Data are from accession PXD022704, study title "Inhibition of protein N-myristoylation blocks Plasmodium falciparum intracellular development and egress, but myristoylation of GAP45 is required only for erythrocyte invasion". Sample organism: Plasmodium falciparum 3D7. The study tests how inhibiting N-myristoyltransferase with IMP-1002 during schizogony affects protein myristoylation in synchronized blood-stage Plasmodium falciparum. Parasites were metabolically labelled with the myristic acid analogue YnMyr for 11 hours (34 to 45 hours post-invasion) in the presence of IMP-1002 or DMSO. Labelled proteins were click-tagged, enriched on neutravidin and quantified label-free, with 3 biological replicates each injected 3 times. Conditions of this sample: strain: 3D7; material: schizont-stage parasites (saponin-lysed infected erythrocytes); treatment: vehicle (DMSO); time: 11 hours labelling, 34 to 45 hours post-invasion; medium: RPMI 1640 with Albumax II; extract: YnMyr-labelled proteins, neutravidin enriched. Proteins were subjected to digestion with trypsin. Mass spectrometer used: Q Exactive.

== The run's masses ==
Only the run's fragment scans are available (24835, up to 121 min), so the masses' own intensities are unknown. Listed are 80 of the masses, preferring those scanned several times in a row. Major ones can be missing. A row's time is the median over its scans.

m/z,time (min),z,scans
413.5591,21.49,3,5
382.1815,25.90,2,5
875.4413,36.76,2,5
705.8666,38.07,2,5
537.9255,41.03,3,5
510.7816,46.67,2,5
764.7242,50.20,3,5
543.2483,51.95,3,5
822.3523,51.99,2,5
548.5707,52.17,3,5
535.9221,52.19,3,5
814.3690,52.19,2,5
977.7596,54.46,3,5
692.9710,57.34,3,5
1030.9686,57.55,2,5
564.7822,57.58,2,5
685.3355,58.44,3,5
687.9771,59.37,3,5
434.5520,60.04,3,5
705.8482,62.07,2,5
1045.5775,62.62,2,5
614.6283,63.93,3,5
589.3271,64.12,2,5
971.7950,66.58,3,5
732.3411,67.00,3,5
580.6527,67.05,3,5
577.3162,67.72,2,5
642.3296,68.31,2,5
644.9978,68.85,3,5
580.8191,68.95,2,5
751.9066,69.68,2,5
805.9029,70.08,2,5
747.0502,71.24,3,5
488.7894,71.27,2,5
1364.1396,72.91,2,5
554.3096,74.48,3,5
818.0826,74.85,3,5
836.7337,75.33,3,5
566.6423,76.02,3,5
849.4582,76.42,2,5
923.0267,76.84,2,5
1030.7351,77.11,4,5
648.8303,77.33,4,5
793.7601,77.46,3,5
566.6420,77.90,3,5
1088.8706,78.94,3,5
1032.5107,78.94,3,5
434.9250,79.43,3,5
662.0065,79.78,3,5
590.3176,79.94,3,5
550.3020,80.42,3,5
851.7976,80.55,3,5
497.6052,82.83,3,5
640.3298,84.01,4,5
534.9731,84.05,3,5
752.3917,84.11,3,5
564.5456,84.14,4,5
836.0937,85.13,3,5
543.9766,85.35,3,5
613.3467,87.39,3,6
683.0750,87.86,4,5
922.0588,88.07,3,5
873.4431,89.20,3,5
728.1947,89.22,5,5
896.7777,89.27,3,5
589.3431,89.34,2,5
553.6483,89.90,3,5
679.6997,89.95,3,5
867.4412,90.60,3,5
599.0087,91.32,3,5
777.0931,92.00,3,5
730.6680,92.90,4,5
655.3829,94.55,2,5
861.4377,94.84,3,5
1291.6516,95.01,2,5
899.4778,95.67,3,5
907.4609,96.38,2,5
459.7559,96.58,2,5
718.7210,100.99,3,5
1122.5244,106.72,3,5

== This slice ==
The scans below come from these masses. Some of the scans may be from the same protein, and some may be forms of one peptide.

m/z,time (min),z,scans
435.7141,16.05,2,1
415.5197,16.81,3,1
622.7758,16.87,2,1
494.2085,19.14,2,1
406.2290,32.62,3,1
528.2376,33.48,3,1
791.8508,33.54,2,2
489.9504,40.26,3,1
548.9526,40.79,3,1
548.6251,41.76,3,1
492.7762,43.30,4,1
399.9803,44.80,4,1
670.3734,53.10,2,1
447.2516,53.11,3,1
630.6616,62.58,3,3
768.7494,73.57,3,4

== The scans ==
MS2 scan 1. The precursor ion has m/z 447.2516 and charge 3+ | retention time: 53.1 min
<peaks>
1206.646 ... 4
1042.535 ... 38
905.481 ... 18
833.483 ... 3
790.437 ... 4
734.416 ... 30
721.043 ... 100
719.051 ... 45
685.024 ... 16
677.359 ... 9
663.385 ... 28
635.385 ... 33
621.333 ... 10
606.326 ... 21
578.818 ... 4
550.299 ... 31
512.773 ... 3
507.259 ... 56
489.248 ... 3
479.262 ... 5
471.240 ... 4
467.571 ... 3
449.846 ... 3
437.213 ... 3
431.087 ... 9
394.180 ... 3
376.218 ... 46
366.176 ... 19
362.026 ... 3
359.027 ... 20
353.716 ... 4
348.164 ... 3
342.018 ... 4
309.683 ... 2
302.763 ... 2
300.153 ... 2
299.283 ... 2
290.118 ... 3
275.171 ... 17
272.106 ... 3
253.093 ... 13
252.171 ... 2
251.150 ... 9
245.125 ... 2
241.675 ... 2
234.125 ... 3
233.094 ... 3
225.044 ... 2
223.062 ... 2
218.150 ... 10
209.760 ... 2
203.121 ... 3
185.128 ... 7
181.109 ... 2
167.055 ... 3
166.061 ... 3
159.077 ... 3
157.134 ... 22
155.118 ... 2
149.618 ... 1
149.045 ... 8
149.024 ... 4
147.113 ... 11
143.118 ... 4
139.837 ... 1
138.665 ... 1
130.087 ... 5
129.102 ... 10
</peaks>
Fragment annotation:
y1-H2O: 129.102
y1-NH3: 130.087
y1: 147.113
a2: 157.134
internal TG: 159.077
b2: 185.128
y2: 218.150
internal MT: 233.094
y5-H2O++: 245.125
internal IH: 251.150
internal HD: 253.093
internal MTG-H2O: 272.106
y3: 275.171
internal MTG: 290.118
internal DIA: 300.153
internal IHD: 366.176
y4: 376.218
internal HDIA: 437.213
internal LIHD: 479.262
y5-H2O: 489.248
y5: 507.259
b5: 550.299
y6: 606.326
a6: 635.385
b6: 663.385
y7: 677.359
b7: 734.416
b8: 833.483
y9: 905.481
y10: 1042.535
Assignment: ALIHDIAVMTGAK
Posterior probability: 99%

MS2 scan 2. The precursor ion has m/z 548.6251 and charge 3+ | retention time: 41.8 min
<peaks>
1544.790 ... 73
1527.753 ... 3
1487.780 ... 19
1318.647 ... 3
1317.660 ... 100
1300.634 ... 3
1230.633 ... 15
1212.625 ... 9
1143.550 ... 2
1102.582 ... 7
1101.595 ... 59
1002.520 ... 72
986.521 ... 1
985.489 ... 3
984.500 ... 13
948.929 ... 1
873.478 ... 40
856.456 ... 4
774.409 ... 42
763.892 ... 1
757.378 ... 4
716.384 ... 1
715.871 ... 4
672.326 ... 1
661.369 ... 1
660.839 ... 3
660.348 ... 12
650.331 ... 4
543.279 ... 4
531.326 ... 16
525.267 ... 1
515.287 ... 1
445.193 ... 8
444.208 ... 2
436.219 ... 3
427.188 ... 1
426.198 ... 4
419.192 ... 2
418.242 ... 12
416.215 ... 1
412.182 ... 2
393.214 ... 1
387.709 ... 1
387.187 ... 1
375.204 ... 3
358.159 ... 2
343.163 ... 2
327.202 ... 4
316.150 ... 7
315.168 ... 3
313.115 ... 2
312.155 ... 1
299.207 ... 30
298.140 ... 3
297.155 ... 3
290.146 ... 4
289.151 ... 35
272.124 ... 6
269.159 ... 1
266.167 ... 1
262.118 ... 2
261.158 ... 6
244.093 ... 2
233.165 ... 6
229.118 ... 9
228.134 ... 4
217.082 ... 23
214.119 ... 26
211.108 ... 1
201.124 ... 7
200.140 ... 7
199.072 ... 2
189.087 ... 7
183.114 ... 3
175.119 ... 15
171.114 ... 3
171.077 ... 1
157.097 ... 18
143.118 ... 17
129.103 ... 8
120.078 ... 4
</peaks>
Fragment annotation:
a2: 129.103
internal GI-CO: 143.118
b2: 157.097
internal GI: 171.114
y1: 175.119
internal IS-H2O: 183.114
internal SE-CO: 189.087
internal SE-H2O: 199.072
internal IS: 201.124
internal EV-H2O: 211.108
b3: 214.119
internal SE: 217.082
internal GGI: 228.134
internal EV: 229.118
internal NE: 244.093
y4++: 266.167
y2: 290.146
internal SEV-H2O: 298.140
a4: 299.207
internal GGIS: 315.168
internal SEV: 316.150
b4: 327.202
internal EVN: 343.163
internal EVE: 358.159
internal GISE: 387.187
y6++: 387.709
y3: 418.242
internal SEVE: 445.193
b6-H2O: 525.267
y4: 531.326
b6: 543.279
y11-H2O++: 650.331
y12++: 715.871
y6-NH3: 757.378
y14-H2O++: 763.892
y6: 774.409
y7-NH3: 856.456
y7: 873.478
b10: 984.500
y8-NH3: 985.489
y8: 1002.520
y9: 1101.595
y10-H2O: 1212.625
y10: 1230.633
y11-NH3: 1300.634
y11: 1317.660
y13: 1487.780
y14-NH3: 1527.753
y14: 1544.790
Assignment: VGGISEVEVNEIKDR
Posterior probability: 99%

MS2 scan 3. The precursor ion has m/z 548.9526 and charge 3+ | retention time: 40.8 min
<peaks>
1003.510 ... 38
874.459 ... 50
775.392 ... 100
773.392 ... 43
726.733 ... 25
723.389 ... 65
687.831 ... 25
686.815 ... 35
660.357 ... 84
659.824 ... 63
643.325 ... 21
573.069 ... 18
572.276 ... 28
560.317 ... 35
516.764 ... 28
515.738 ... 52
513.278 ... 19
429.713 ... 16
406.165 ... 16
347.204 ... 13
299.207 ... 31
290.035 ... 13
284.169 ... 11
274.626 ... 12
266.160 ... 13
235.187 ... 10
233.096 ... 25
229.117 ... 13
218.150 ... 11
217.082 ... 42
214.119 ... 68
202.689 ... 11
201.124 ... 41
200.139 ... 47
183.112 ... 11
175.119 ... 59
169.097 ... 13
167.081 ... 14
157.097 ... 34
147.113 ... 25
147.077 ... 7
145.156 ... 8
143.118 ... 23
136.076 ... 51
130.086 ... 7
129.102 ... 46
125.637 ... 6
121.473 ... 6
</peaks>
Against scan 2, the neutral mass is about 0.98 Da heavier. The peaks in common include scan 2's b2, b3 and y1. Moved by the same mass: scan 2's y6 to 775.392, y7 to 874.459, y8 to 1003.510.
Fragment annotation:
a2: 129.102
b2: 157.097
y1: 175.119
internal IS-H2O: 183.112
internal IS: 201.124
b3: 214.119
internal SE: 217.082
internal EV: 229.117
y11++: 659.824
y5: 660.357
y14++: 773.392
y6: 775.392
y7: 874.459
y8: 1003.510
Assignment: VGGISEVEVN[Deamidated]EIKDR
Posterior probability: 98%

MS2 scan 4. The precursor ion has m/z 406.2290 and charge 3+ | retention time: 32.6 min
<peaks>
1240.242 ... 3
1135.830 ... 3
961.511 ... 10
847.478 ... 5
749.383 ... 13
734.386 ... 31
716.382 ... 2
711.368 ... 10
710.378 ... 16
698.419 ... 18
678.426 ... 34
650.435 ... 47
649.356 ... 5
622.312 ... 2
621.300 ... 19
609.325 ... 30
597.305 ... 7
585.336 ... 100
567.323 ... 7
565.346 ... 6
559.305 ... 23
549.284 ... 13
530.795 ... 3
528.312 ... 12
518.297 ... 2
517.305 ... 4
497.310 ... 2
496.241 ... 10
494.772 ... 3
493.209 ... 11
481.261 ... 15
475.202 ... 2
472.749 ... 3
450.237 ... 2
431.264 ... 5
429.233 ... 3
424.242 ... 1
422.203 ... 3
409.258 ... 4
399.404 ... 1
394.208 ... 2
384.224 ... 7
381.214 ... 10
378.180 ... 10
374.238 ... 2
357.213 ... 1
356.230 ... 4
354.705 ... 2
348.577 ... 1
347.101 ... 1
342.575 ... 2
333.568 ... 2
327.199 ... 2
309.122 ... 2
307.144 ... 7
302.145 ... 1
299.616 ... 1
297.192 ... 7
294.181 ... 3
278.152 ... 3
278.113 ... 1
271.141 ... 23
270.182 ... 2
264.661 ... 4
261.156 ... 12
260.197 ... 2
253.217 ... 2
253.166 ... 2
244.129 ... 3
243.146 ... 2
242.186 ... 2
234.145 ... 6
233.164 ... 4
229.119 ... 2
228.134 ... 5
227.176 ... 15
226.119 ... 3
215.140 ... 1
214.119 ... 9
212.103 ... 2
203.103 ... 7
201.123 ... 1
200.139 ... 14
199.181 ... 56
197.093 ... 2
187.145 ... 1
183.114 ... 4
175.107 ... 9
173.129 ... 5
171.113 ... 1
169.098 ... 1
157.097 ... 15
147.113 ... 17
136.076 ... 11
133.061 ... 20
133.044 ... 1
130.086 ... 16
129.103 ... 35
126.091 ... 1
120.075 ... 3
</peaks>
Fragment annotation:
a2: 129.103
y1-NH3: 130.086
C(cam) immonium: 133.044
y1: 147.113
b2: 157.097
internal GVN: 271.141
y5-H2O++: 302.145
y2: 307.144
internal DAC[Carbamidomethyl]: 347.101
internal IKD: 357.213
y3: 378.180
internal GVNI: 384.224
y7++: 424.242
y8-NH3++: 472.749
y4-H2O: 475.202
y8++: 481.261
y4: 493.209
y9++: 530.795
y10++: 559.305
y5: 621.300
y6-H2O: 716.382
y6: 734.386
y7: 847.478
y8: 961.511
Assignment: VGVNIIKDAC[Carbamidomethyl]K
Posterior probability: 99%

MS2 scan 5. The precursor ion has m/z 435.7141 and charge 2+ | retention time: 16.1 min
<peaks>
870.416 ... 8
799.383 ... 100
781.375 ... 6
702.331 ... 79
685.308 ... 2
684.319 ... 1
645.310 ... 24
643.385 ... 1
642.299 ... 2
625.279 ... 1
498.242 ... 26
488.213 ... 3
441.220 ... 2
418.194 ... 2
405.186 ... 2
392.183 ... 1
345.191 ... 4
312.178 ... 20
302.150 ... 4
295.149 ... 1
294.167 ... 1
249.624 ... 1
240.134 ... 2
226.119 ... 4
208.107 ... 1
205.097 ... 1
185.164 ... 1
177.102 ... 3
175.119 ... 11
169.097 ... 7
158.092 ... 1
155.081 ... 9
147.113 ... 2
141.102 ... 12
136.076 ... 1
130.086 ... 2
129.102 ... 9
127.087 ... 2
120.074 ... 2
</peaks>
Fragment annotation:
internal PG-CO: 127.087
a2: 141.102
internal PG: 155.081
y1-NH3: 158.092
b2: 169.097
y1: 175.119
internal GF-CO: 177.102
internal GF: 205.097
b3-H2O: 208.107
b3: 226.119
y4++: 249.624
y2-H2O: 294.167
y2-NH3: 295.149
internal PGF: 302.150
y2: 312.178
y3: 441.220
internal PGFGE: 488.213
y4: 498.242
y5: 645.310
y6-H2O: 684.319
y6-NH3: 685.308
y6: 702.331
y7-H2O: 781.375
y7: 799.383
precursor: 870.416
Assignment: APGFGEHR
Posterior probability: 99%

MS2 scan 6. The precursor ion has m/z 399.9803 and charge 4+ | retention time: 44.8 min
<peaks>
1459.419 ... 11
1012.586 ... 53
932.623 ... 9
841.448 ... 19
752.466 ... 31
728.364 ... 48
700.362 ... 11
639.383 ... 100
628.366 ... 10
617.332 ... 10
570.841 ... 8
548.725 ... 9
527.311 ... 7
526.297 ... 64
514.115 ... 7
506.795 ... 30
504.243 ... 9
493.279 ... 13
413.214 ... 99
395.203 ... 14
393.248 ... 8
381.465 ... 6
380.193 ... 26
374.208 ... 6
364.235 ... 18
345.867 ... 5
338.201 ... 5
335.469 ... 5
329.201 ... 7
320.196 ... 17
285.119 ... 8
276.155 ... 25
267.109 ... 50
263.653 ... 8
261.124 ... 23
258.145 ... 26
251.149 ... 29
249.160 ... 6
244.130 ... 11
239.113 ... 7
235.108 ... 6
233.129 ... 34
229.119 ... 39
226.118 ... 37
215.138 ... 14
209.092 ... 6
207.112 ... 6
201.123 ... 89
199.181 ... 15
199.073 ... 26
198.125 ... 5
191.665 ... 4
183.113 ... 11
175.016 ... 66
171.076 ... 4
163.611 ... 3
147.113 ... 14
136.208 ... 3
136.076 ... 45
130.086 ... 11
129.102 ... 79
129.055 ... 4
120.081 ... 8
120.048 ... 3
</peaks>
Fragment annotation:
y1-H2O: 129.102
y1-NH3: 130.086
Y immonium: 136.076
y1: 147.113
a2: 201.123
y3++: 207.112
b2: 229.119
internal PY-CO: 233.129
internal HE-CO: 239.113
internal DK: 244.130
internal IH: 251.149
y2-H2O: 258.145
internal PY: 261.124
y4++: 263.653
internal HE: 267.109
y2: 276.155
y5++: 320.196
y8+++: 338.201
internal LIH: 364.235
internal PYI: 374.208
internal IHE: 380.193
y3-H2O: 395.203
y3: 413.214
internal LIHE: 493.279
internal DKPY: 504.243
y8++: 506.795
y4: 526.297
y9++: 570.841
y5: 639.383
y6: 752.466
y8: 1012.586
Assignment: VELDKPYILIHEK
Posterior probability: 99%

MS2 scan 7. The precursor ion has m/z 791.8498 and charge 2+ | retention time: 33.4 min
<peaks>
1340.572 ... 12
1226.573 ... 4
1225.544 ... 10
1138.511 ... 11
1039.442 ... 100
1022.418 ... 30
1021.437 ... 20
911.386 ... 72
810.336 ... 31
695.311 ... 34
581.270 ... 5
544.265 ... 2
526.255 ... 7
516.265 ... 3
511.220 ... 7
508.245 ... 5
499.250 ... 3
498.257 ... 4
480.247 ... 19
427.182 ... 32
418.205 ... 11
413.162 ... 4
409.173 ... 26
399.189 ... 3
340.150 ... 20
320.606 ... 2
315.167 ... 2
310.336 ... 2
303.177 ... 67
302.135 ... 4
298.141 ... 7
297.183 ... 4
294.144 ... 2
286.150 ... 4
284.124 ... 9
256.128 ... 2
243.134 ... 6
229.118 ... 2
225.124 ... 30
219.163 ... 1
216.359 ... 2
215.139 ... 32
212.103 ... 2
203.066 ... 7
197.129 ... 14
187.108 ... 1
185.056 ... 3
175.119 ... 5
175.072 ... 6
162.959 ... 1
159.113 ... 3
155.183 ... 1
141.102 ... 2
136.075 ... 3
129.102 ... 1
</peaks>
Fragment annotation:
Y immonium: 136.075
internal SV-CO: 159.113
internal DS-CO: 175.072
y1: 175.119
internal DS-H2O: 185.056
internal SV: 187.108
internal DS: 203.066
a2: 215.139
b2-H2O: 225.124
internal LD: 229.118
b2: 243.134
internal DSV-H2O: 284.124
y2-NH3: 286.150
internal DSV: 302.135
y2: 303.177
internal SVQ: 315.167
b3-H2O: 340.150
y3: 418.205
b4-H2O: 427.182
y8-H2O++: 511.220
a5: 516.265
b5-H2O: 526.255
b5: 544.265
y4: 581.270
y5: 695.311
y6: 810.336
y7: 911.386
y8-H2O: 1021.437
y8-NH3: 1022.418
y8: 1039.442
y9: 1138.511
y10: 1225.544
y11: 1340.572
Assignment: ELDSVQTDNYDQR
Posterior probability: 99%

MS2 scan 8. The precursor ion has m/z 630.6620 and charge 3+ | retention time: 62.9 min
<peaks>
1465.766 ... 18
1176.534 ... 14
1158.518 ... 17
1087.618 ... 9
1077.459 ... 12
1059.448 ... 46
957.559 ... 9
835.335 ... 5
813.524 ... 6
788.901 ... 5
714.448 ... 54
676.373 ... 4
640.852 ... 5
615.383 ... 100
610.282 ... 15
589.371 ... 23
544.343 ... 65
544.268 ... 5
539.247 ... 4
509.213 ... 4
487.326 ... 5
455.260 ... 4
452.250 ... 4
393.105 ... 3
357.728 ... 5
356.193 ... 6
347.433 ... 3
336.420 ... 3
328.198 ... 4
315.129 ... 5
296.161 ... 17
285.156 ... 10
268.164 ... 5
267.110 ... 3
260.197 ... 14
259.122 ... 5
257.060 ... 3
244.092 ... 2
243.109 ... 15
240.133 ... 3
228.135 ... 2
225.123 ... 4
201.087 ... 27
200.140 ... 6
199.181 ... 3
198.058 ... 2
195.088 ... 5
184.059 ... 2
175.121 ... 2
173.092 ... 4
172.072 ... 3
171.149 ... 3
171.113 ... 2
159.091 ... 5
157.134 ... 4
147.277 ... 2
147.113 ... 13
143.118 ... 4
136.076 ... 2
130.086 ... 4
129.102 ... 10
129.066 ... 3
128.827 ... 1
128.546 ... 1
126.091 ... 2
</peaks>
Fragment annotation:
internal AG: 129.066
y1-H2O: 129.102
y1-NH3: 130.086
internal VA-CO: 143.118
y1: 147.113
internal VA: 171.113
internal GN: 172.072
internal AE-CO: 173.092
internal GH: 195.088
internal NI-CO: 200.140
internal AE: 201.087
b2: 225.123
internal NI: 228.135
internal NAG: 243.109
internal EN: 244.092
y2: 260.197
internal HE: 267.110
a3: 268.164
internal GNI: 285.156
b3: 296.161
internal AEN: 315.129
internal AGNI: 356.193
y7++: 357.728
y4: 487.326
b5: 539.247
y5: 544.343
b6: 610.282
y6: 615.383
y13++: 640.852
y14++: 676.373
y7: 714.448
y16-H2O++: 788.901
y8: 813.524
y10: 957.559
b11-H2O: 1059.448
b11: 1077.459
b12-H2O: 1158.518
b12: 1176.534
y15: 1465.766
Assignment: [Gln->pyro-Glu]-QIAENAGHEGSVVAGNILK
Posterior probability: 99%

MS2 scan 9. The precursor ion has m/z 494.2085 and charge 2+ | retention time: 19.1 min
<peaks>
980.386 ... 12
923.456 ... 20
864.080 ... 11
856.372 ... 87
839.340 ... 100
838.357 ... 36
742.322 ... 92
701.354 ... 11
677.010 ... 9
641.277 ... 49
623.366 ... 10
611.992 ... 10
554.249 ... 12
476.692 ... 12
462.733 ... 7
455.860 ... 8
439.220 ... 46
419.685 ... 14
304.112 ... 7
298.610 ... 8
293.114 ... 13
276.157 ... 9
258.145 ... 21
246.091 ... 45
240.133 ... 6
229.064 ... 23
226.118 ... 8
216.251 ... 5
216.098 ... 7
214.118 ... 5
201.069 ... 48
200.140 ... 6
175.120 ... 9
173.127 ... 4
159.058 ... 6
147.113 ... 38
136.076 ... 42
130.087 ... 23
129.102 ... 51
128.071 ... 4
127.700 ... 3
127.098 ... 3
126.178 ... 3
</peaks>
Fragment annotation:
y1-H2O: 129.102
y1-NH3: 130.087
Y immonium: 136.076
y1: 147.113
internal NT: 216.098
b2-NH3: 229.064
b2: 246.091
y2-H2O: 258.145
y2: 276.157
internal YE: 293.114
y7-H2O++: 419.685
y3: 439.220
y4: 554.249
y5: 641.277
y6: 742.322
y7-H2O: 838.357
y7-NH3: 839.340
y7: 856.372
Assignment: MNTSDYEK
Posterior probability: 99%

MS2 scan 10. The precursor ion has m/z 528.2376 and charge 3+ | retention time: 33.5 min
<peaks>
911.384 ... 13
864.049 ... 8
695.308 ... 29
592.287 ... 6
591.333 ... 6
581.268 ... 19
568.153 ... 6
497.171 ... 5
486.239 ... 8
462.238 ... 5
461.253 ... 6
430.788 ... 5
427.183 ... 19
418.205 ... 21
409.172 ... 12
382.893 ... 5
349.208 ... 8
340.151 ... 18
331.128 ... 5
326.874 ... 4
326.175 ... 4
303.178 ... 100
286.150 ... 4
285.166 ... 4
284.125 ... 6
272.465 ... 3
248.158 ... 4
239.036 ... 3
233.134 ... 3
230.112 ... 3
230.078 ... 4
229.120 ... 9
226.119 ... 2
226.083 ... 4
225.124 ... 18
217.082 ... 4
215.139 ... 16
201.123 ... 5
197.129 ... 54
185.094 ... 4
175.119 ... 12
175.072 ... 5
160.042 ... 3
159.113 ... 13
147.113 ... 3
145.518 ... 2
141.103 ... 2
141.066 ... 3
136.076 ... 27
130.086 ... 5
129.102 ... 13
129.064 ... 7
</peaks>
Same neutral mass as scan 7, at another charge and at about the same time. The peaks in common include that scan's y1, y2, y3, y4, y5 and y7.
Fragment annotation:
Y immonium: 136.076
y1: 175.119
internal LD-CO: 201.123
a2: 215.139
internal TD: 217.082
b2-H2O: 225.124
internal LD: 229.120
internal DN: 230.078
internal QT: 230.112
y2-H2O: 285.166
y2-NH3: 286.150
y2: 303.178
b3-H2O: 340.151
y3: 418.205
b4-H2O: 427.183
y4: 581.268
y5: 695.308
y7: 911.384
Assignment: ELDSVQTDNYDQR
Posterior probability: 99%

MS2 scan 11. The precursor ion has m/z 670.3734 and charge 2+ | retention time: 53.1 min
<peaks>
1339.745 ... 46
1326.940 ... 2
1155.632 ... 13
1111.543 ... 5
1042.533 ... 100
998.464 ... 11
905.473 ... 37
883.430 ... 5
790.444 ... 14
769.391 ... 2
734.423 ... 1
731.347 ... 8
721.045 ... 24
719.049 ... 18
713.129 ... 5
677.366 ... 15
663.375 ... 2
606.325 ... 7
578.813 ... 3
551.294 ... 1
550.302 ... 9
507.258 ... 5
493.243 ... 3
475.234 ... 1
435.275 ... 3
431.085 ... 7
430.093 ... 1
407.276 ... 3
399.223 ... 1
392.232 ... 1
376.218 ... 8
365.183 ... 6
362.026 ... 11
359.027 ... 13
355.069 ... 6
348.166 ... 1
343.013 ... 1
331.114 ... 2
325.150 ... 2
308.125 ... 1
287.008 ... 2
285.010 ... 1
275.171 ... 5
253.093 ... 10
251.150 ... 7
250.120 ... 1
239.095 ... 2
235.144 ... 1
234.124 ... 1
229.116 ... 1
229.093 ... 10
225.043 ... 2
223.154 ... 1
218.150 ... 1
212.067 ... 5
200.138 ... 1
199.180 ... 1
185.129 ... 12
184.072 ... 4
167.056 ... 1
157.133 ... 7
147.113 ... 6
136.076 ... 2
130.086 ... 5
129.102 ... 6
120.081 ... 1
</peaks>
The same neutral mass as scan 1, at another charge and at about the same time. Shared peaks include that scan's y2, y3, y4, y5, y6, y7, y9 and y10.
Fragment annotation:
y1-H2O: 129.102
y1-NH3: 130.086
y1: 147.113
a2: 157.133
b2: 185.129
y2-H2O: 200.138
y2: 218.150
internal IH-CO: 223.154
internal DI: 229.116
internal IH: 251.150
internal HD: 253.093
y3: 275.171
y4: 376.218
internal DIAV: 399.223
a4: 407.276
b4: 435.275
y5: 507.258
b5: 550.302
y6: 606.325
b6: 663.375
y7: 677.366
b7: 734.423
y8: 790.444
y9: 905.473
y10: 1042.533
y11: 1155.632
precursor: 1339.745
Assignment: ALIHDIAVMTGAK
Posterior probability: 99%
Apparently also in the isolation window: NNLDNYIQSMK (2+, m/z 670.32): b2 229.093, y3 365.183, y4 493.243, y6 769.391, y7 883.430, y8 998.464, y9 1111.543

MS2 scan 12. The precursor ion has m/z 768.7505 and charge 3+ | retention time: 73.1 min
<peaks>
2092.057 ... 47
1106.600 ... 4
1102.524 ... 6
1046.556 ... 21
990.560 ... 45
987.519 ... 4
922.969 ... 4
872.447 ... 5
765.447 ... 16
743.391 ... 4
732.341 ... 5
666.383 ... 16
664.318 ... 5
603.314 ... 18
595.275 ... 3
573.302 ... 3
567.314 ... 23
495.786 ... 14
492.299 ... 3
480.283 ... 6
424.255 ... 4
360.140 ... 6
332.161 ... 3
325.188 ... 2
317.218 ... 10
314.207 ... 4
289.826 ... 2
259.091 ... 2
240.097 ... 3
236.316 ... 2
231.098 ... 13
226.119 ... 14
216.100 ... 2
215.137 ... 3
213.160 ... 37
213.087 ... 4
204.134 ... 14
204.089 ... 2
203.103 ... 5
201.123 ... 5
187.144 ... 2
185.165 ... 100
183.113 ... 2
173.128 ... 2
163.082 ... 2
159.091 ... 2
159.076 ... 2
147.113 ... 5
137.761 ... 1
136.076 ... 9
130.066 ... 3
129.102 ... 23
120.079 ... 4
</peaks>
Fragment annotation:
y1-H2O: 129.102
Y immonium: 136.076
y1: 147.113
internal TG: 159.076
a2: 185.165
internal IT-CO: 187.144
internal TE-CO: 203.103
y2: 204.134
internal DP: 213.087
b2: 213.160
internal IT: 215.137
internal PQ: 226.119
internal TE: 231.098
internal EE: 259.091
b3: 314.207
y3: 317.218
internal PQV: 325.188
internal TEE: 360.140
internal PQVV: 424.255
y4: 480.283
y9++: 495.786
y5: 567.314
y6: 666.383
y7: 765.447
y9: 990.560
y19++: 1046.556
Assignment: VITEETGLKLDDPQVVSYLGK
Posterior probability: 99%

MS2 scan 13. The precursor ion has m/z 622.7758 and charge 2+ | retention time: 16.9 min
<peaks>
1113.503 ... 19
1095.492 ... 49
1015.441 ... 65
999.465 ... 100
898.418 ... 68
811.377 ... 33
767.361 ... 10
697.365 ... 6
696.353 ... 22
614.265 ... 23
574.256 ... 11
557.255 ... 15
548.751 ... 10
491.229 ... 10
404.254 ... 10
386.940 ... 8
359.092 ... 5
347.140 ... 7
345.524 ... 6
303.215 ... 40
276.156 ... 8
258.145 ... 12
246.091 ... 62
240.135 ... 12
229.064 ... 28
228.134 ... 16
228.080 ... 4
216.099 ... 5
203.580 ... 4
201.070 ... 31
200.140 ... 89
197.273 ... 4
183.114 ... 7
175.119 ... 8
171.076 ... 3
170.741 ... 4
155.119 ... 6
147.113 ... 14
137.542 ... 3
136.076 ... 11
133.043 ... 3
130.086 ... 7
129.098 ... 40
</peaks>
Compared with scan 9, this peptide measures about 257.13 Da heavier. Shared peaks include scan 9's b2, y1 and y2. Shifted by that mass: that scan's y3 to 696.353 (y5 here), y4 to 811.377 (y6 here), y5 to 898.418 (y7 here), y6 to 999.465 (y8 here), y7 to 1113.503 (y9 here).
Fragment annotation:
y1-NH3: 130.086
Y immonium: 136.076
y1: 147.113
internal NT: 216.099
b2-H2O: 228.080
b2-NH3: 229.064
b2: 246.091
y2-H2O: 258.145
y2: 276.156
b3: 347.140
y3: 404.254
y8-H2O++: 491.229
y9-NH3++: 548.751
y9++: 557.255
precursor-NH3++: 614.265
y5: 696.353
y6: 811.377
y7: 898.418
y8: 999.465
y9-H2O: 1095.492
y9: 1113.503
Assignment: MNTSDYEKEK
Posterior probability: 99%

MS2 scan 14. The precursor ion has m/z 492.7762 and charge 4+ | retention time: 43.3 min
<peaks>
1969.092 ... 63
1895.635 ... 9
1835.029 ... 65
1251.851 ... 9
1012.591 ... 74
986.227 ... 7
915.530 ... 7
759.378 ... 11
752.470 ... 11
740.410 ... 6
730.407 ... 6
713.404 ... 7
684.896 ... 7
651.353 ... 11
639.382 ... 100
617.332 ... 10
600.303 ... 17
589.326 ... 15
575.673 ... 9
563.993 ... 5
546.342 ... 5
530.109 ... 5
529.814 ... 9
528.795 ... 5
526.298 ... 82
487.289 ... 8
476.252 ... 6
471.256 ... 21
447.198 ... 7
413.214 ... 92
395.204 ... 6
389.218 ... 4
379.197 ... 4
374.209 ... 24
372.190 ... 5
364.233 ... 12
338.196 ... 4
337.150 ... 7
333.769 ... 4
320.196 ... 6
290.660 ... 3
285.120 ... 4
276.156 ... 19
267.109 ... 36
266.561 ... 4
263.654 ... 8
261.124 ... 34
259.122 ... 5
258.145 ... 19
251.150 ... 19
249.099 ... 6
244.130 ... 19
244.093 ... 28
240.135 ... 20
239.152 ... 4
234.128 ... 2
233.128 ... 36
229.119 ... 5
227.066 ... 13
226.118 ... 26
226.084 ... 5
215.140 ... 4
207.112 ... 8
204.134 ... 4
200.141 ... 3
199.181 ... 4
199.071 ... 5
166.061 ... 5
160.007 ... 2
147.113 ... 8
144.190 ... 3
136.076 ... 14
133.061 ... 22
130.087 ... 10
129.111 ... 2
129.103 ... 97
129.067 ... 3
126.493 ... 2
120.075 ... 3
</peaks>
Against scan 6, the neutral mass is about 371.18 Da heavier. Recurring here: that scan's y3++, y4, y4++, y5, y5++, y6, y8 and y8+++. Shifted by that mass: that scan's b2 to 600.303 (b5 here).
Fragment annotation:
y1-H2O: 129.103
y1-NH3: 130.087
Y immonium: 136.076
y1: 147.113
y3++: 207.112
b2-H2O: 226.084
b2-NH3: 227.066
internal VE: 229.119
internal PY-CO: 233.128
b2: 244.093
internal DK: 244.130
internal HE-H2O: 249.099
internal IH: 251.150
y2-H2O: 258.145
internal PY: 261.124
y4++: 263.654
internal HE: 267.109
y2: 276.156
y5++: 320.196
y8+++: 338.196
internal LIH: 364.233
b3: 372.190
internal PYI: 374.209
internal KPY: 389.218
y3-H2O: 395.204
y3: 413.214
b4: 471.256
internal PYIL: 487.289
y4: 526.298
y14+++: 575.673
b5: 600.303
y5: 639.382
y11++: 684.896
y12-H2O++: 740.410
y6: 752.470
y7: 915.530
y8: 1012.591
y15-H2O: 1835.029
Assignment: DQKVELDKPYILIHEK
Posterior probability: 99%

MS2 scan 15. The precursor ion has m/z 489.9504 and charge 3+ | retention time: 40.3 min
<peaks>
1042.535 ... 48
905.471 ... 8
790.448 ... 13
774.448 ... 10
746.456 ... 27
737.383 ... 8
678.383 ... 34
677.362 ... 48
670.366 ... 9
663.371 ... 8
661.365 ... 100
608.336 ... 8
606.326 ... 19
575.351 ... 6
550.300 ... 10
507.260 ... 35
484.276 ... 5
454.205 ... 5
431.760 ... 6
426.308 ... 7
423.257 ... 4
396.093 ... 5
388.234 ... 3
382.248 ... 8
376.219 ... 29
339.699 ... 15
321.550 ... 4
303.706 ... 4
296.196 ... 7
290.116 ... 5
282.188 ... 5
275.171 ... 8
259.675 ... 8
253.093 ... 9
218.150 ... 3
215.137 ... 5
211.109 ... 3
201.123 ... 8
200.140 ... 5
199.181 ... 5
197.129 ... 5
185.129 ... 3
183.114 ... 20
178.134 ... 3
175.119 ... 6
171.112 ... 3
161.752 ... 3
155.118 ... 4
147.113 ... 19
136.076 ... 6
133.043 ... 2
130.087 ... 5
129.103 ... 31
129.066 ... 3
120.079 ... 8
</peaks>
Compared with scan 1, this peptide measures about 128.10 Da heavier. Recurring here: scan 1's y2, y3, y4, y5, y6, y7, y9 and y10. Moved by the same mass: scan 1's b5 to 678.383 (b6 here).
Fragment annotation:
internal GA: 129.066
y1-H2O: 129.103
y1-NH3: 130.087
y1: 147.113
internal AV: 171.112
b2-NH3: 183.114
internal AL: 185.129
b2: 200.140
y2-NH3: 201.123
y2: 218.150
internal HD: 253.093
y3: 275.171
b5++: 282.188
internal MTG: 290.116
b3-NH3: 296.196
b6++: 339.699
y4: 376.219
b4: 426.308
b8++: 431.760
precursor-NH3+++: 484.276
y5: 507.260
y6: 606.326
b13++: 661.365
y13++: 670.366
y7: 677.362
b6: 678.383
b7-NH3: 774.448
y8: 790.448
y9: 905.471
y10: 1042.535
Assignment: KALIHDIAVMTGAK
Posterior probability: 99%

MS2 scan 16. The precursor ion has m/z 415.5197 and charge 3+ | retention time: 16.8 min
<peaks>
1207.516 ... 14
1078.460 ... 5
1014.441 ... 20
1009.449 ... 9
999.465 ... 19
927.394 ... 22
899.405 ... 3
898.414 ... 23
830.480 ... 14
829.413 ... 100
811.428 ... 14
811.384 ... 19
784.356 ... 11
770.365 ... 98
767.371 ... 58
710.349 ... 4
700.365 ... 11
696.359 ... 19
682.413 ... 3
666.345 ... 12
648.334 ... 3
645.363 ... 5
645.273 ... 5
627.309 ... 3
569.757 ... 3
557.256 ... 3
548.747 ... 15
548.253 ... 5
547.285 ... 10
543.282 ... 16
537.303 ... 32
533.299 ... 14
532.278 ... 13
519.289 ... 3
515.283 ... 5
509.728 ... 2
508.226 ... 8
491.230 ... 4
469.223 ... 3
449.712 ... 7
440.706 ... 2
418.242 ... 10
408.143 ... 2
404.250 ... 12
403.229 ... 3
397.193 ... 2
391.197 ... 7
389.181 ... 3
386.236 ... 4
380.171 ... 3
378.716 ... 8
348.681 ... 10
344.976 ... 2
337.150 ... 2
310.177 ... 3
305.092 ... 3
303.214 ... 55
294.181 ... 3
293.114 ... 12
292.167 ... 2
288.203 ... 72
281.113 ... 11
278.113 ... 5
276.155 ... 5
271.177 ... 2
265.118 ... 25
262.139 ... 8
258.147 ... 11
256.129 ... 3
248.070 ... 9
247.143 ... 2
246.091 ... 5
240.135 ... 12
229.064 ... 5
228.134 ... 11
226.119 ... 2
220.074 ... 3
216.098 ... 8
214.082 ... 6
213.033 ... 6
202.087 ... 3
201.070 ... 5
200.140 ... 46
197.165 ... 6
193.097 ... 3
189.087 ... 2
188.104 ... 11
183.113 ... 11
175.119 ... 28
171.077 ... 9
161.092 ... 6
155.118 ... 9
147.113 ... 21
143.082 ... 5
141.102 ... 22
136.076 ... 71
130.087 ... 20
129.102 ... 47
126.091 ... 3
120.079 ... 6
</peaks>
Same neutral mass as scan 13, at another charge and at about the same time. Recurring here: scan 13's y1, y2, y3, y5, y6, y7, y8 and y9++.
Fragment annotation:
y1-H2O: 129.102
y1-NH3: 130.087
Y immonium: 136.076
y1: 147.113
b2-NH3: 229.064
b2: 246.091
y2-H2O: 258.147
y2: 276.155
y5++: 348.681
y3-H2O: 386.236
y6-H2O++: 397.193
y3: 404.250
internal DYE: 408.143
y7-H2O++: 440.706
y7++: 449.712
y8-H2O++: 491.230
y4-H2O: 515.283
y4: 533.299
y9-H2O++: 548.253
y9-NH3++: 548.747
y9++: 557.256
y5: 696.359
y6: 811.384
y7: 898.414
y8: 999.465
Assignment: MNTSDYEKEK
Posterior probability: 99%
Apparently also in the isolation window: NISC[Carbamidomethyl]GYEDKR (3+, m/z 414.52): y1 175.119, b2 228.134, y2 303.214, y3 418.242, y4 547.285, y5 710.349, y6 767.371, y7 927.394

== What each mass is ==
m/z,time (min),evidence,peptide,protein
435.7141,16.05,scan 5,APGFGEHR,Heat shock protein 60 (Q8IJN9)
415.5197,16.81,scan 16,MNTSDYEKEK,Heat shock protein 60 (Q8IJN9)
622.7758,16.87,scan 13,MNTSDYEKEK,Heat shock protein 60 (Q8IJN9)
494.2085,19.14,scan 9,MNTSDYEK,Heat shock protein 60 (Q8IJN9)
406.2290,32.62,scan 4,VGVNIIKDAC[Carbamidomethyl]K,Heat shock protein 60 (Q8IJN9)
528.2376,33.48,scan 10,ELDSVQTDNYDQR,Heat shock protein 60 (Q8IJN9)
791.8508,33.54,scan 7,ELDSVQTDNYDQR,Heat shock protein 60 (Q8IJN9)
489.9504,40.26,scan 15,KALIHDIAVMTGAK,Heat shock protein 60 (Q8IJN9)
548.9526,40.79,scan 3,VGGISEVEVN[Deamidated]EIKDR,Heat shock protein 60 (Q8IJN9)
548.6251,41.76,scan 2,VGGISEVEVNEIKDR,Heat shock protein 60 (Q8IJN9)
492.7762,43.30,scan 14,DQKVELDKPYILIHEK,Heat shock protein 60 (Q8IJN9)
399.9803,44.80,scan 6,VELDKPYILIHEK,Heat shock protein 60 (Q8IJN9)
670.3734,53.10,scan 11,ALIHDIAVMTGAK,Heat shock protein 60 (Q8IJN9)
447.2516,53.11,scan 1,ALIHDIAVMTGAK,Heat shock protein 60 (Q8IJN9)
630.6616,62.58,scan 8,[Gln->pyro-Glu]-QIAENAGHEGSVVAGNILK,Heat shock protein 60 (Q8IJN9)
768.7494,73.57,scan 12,VITEETGLKLDDPQVVSYLGK,Heat shock protein 60 (Q8IJN9)

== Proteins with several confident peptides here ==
- Scans 1, 2, 3, 4, 5, 6, 7, 8, 9, 10, 11, 12, 13, 14, 15 and 16: 12 peptides of Heat shock protein 60 (PF3D7_1015600, Q8IJN9). These scans cover residues 239-254, 307-349, 385-394, 411-425, 455-478 and 483-501 of its 580 residues.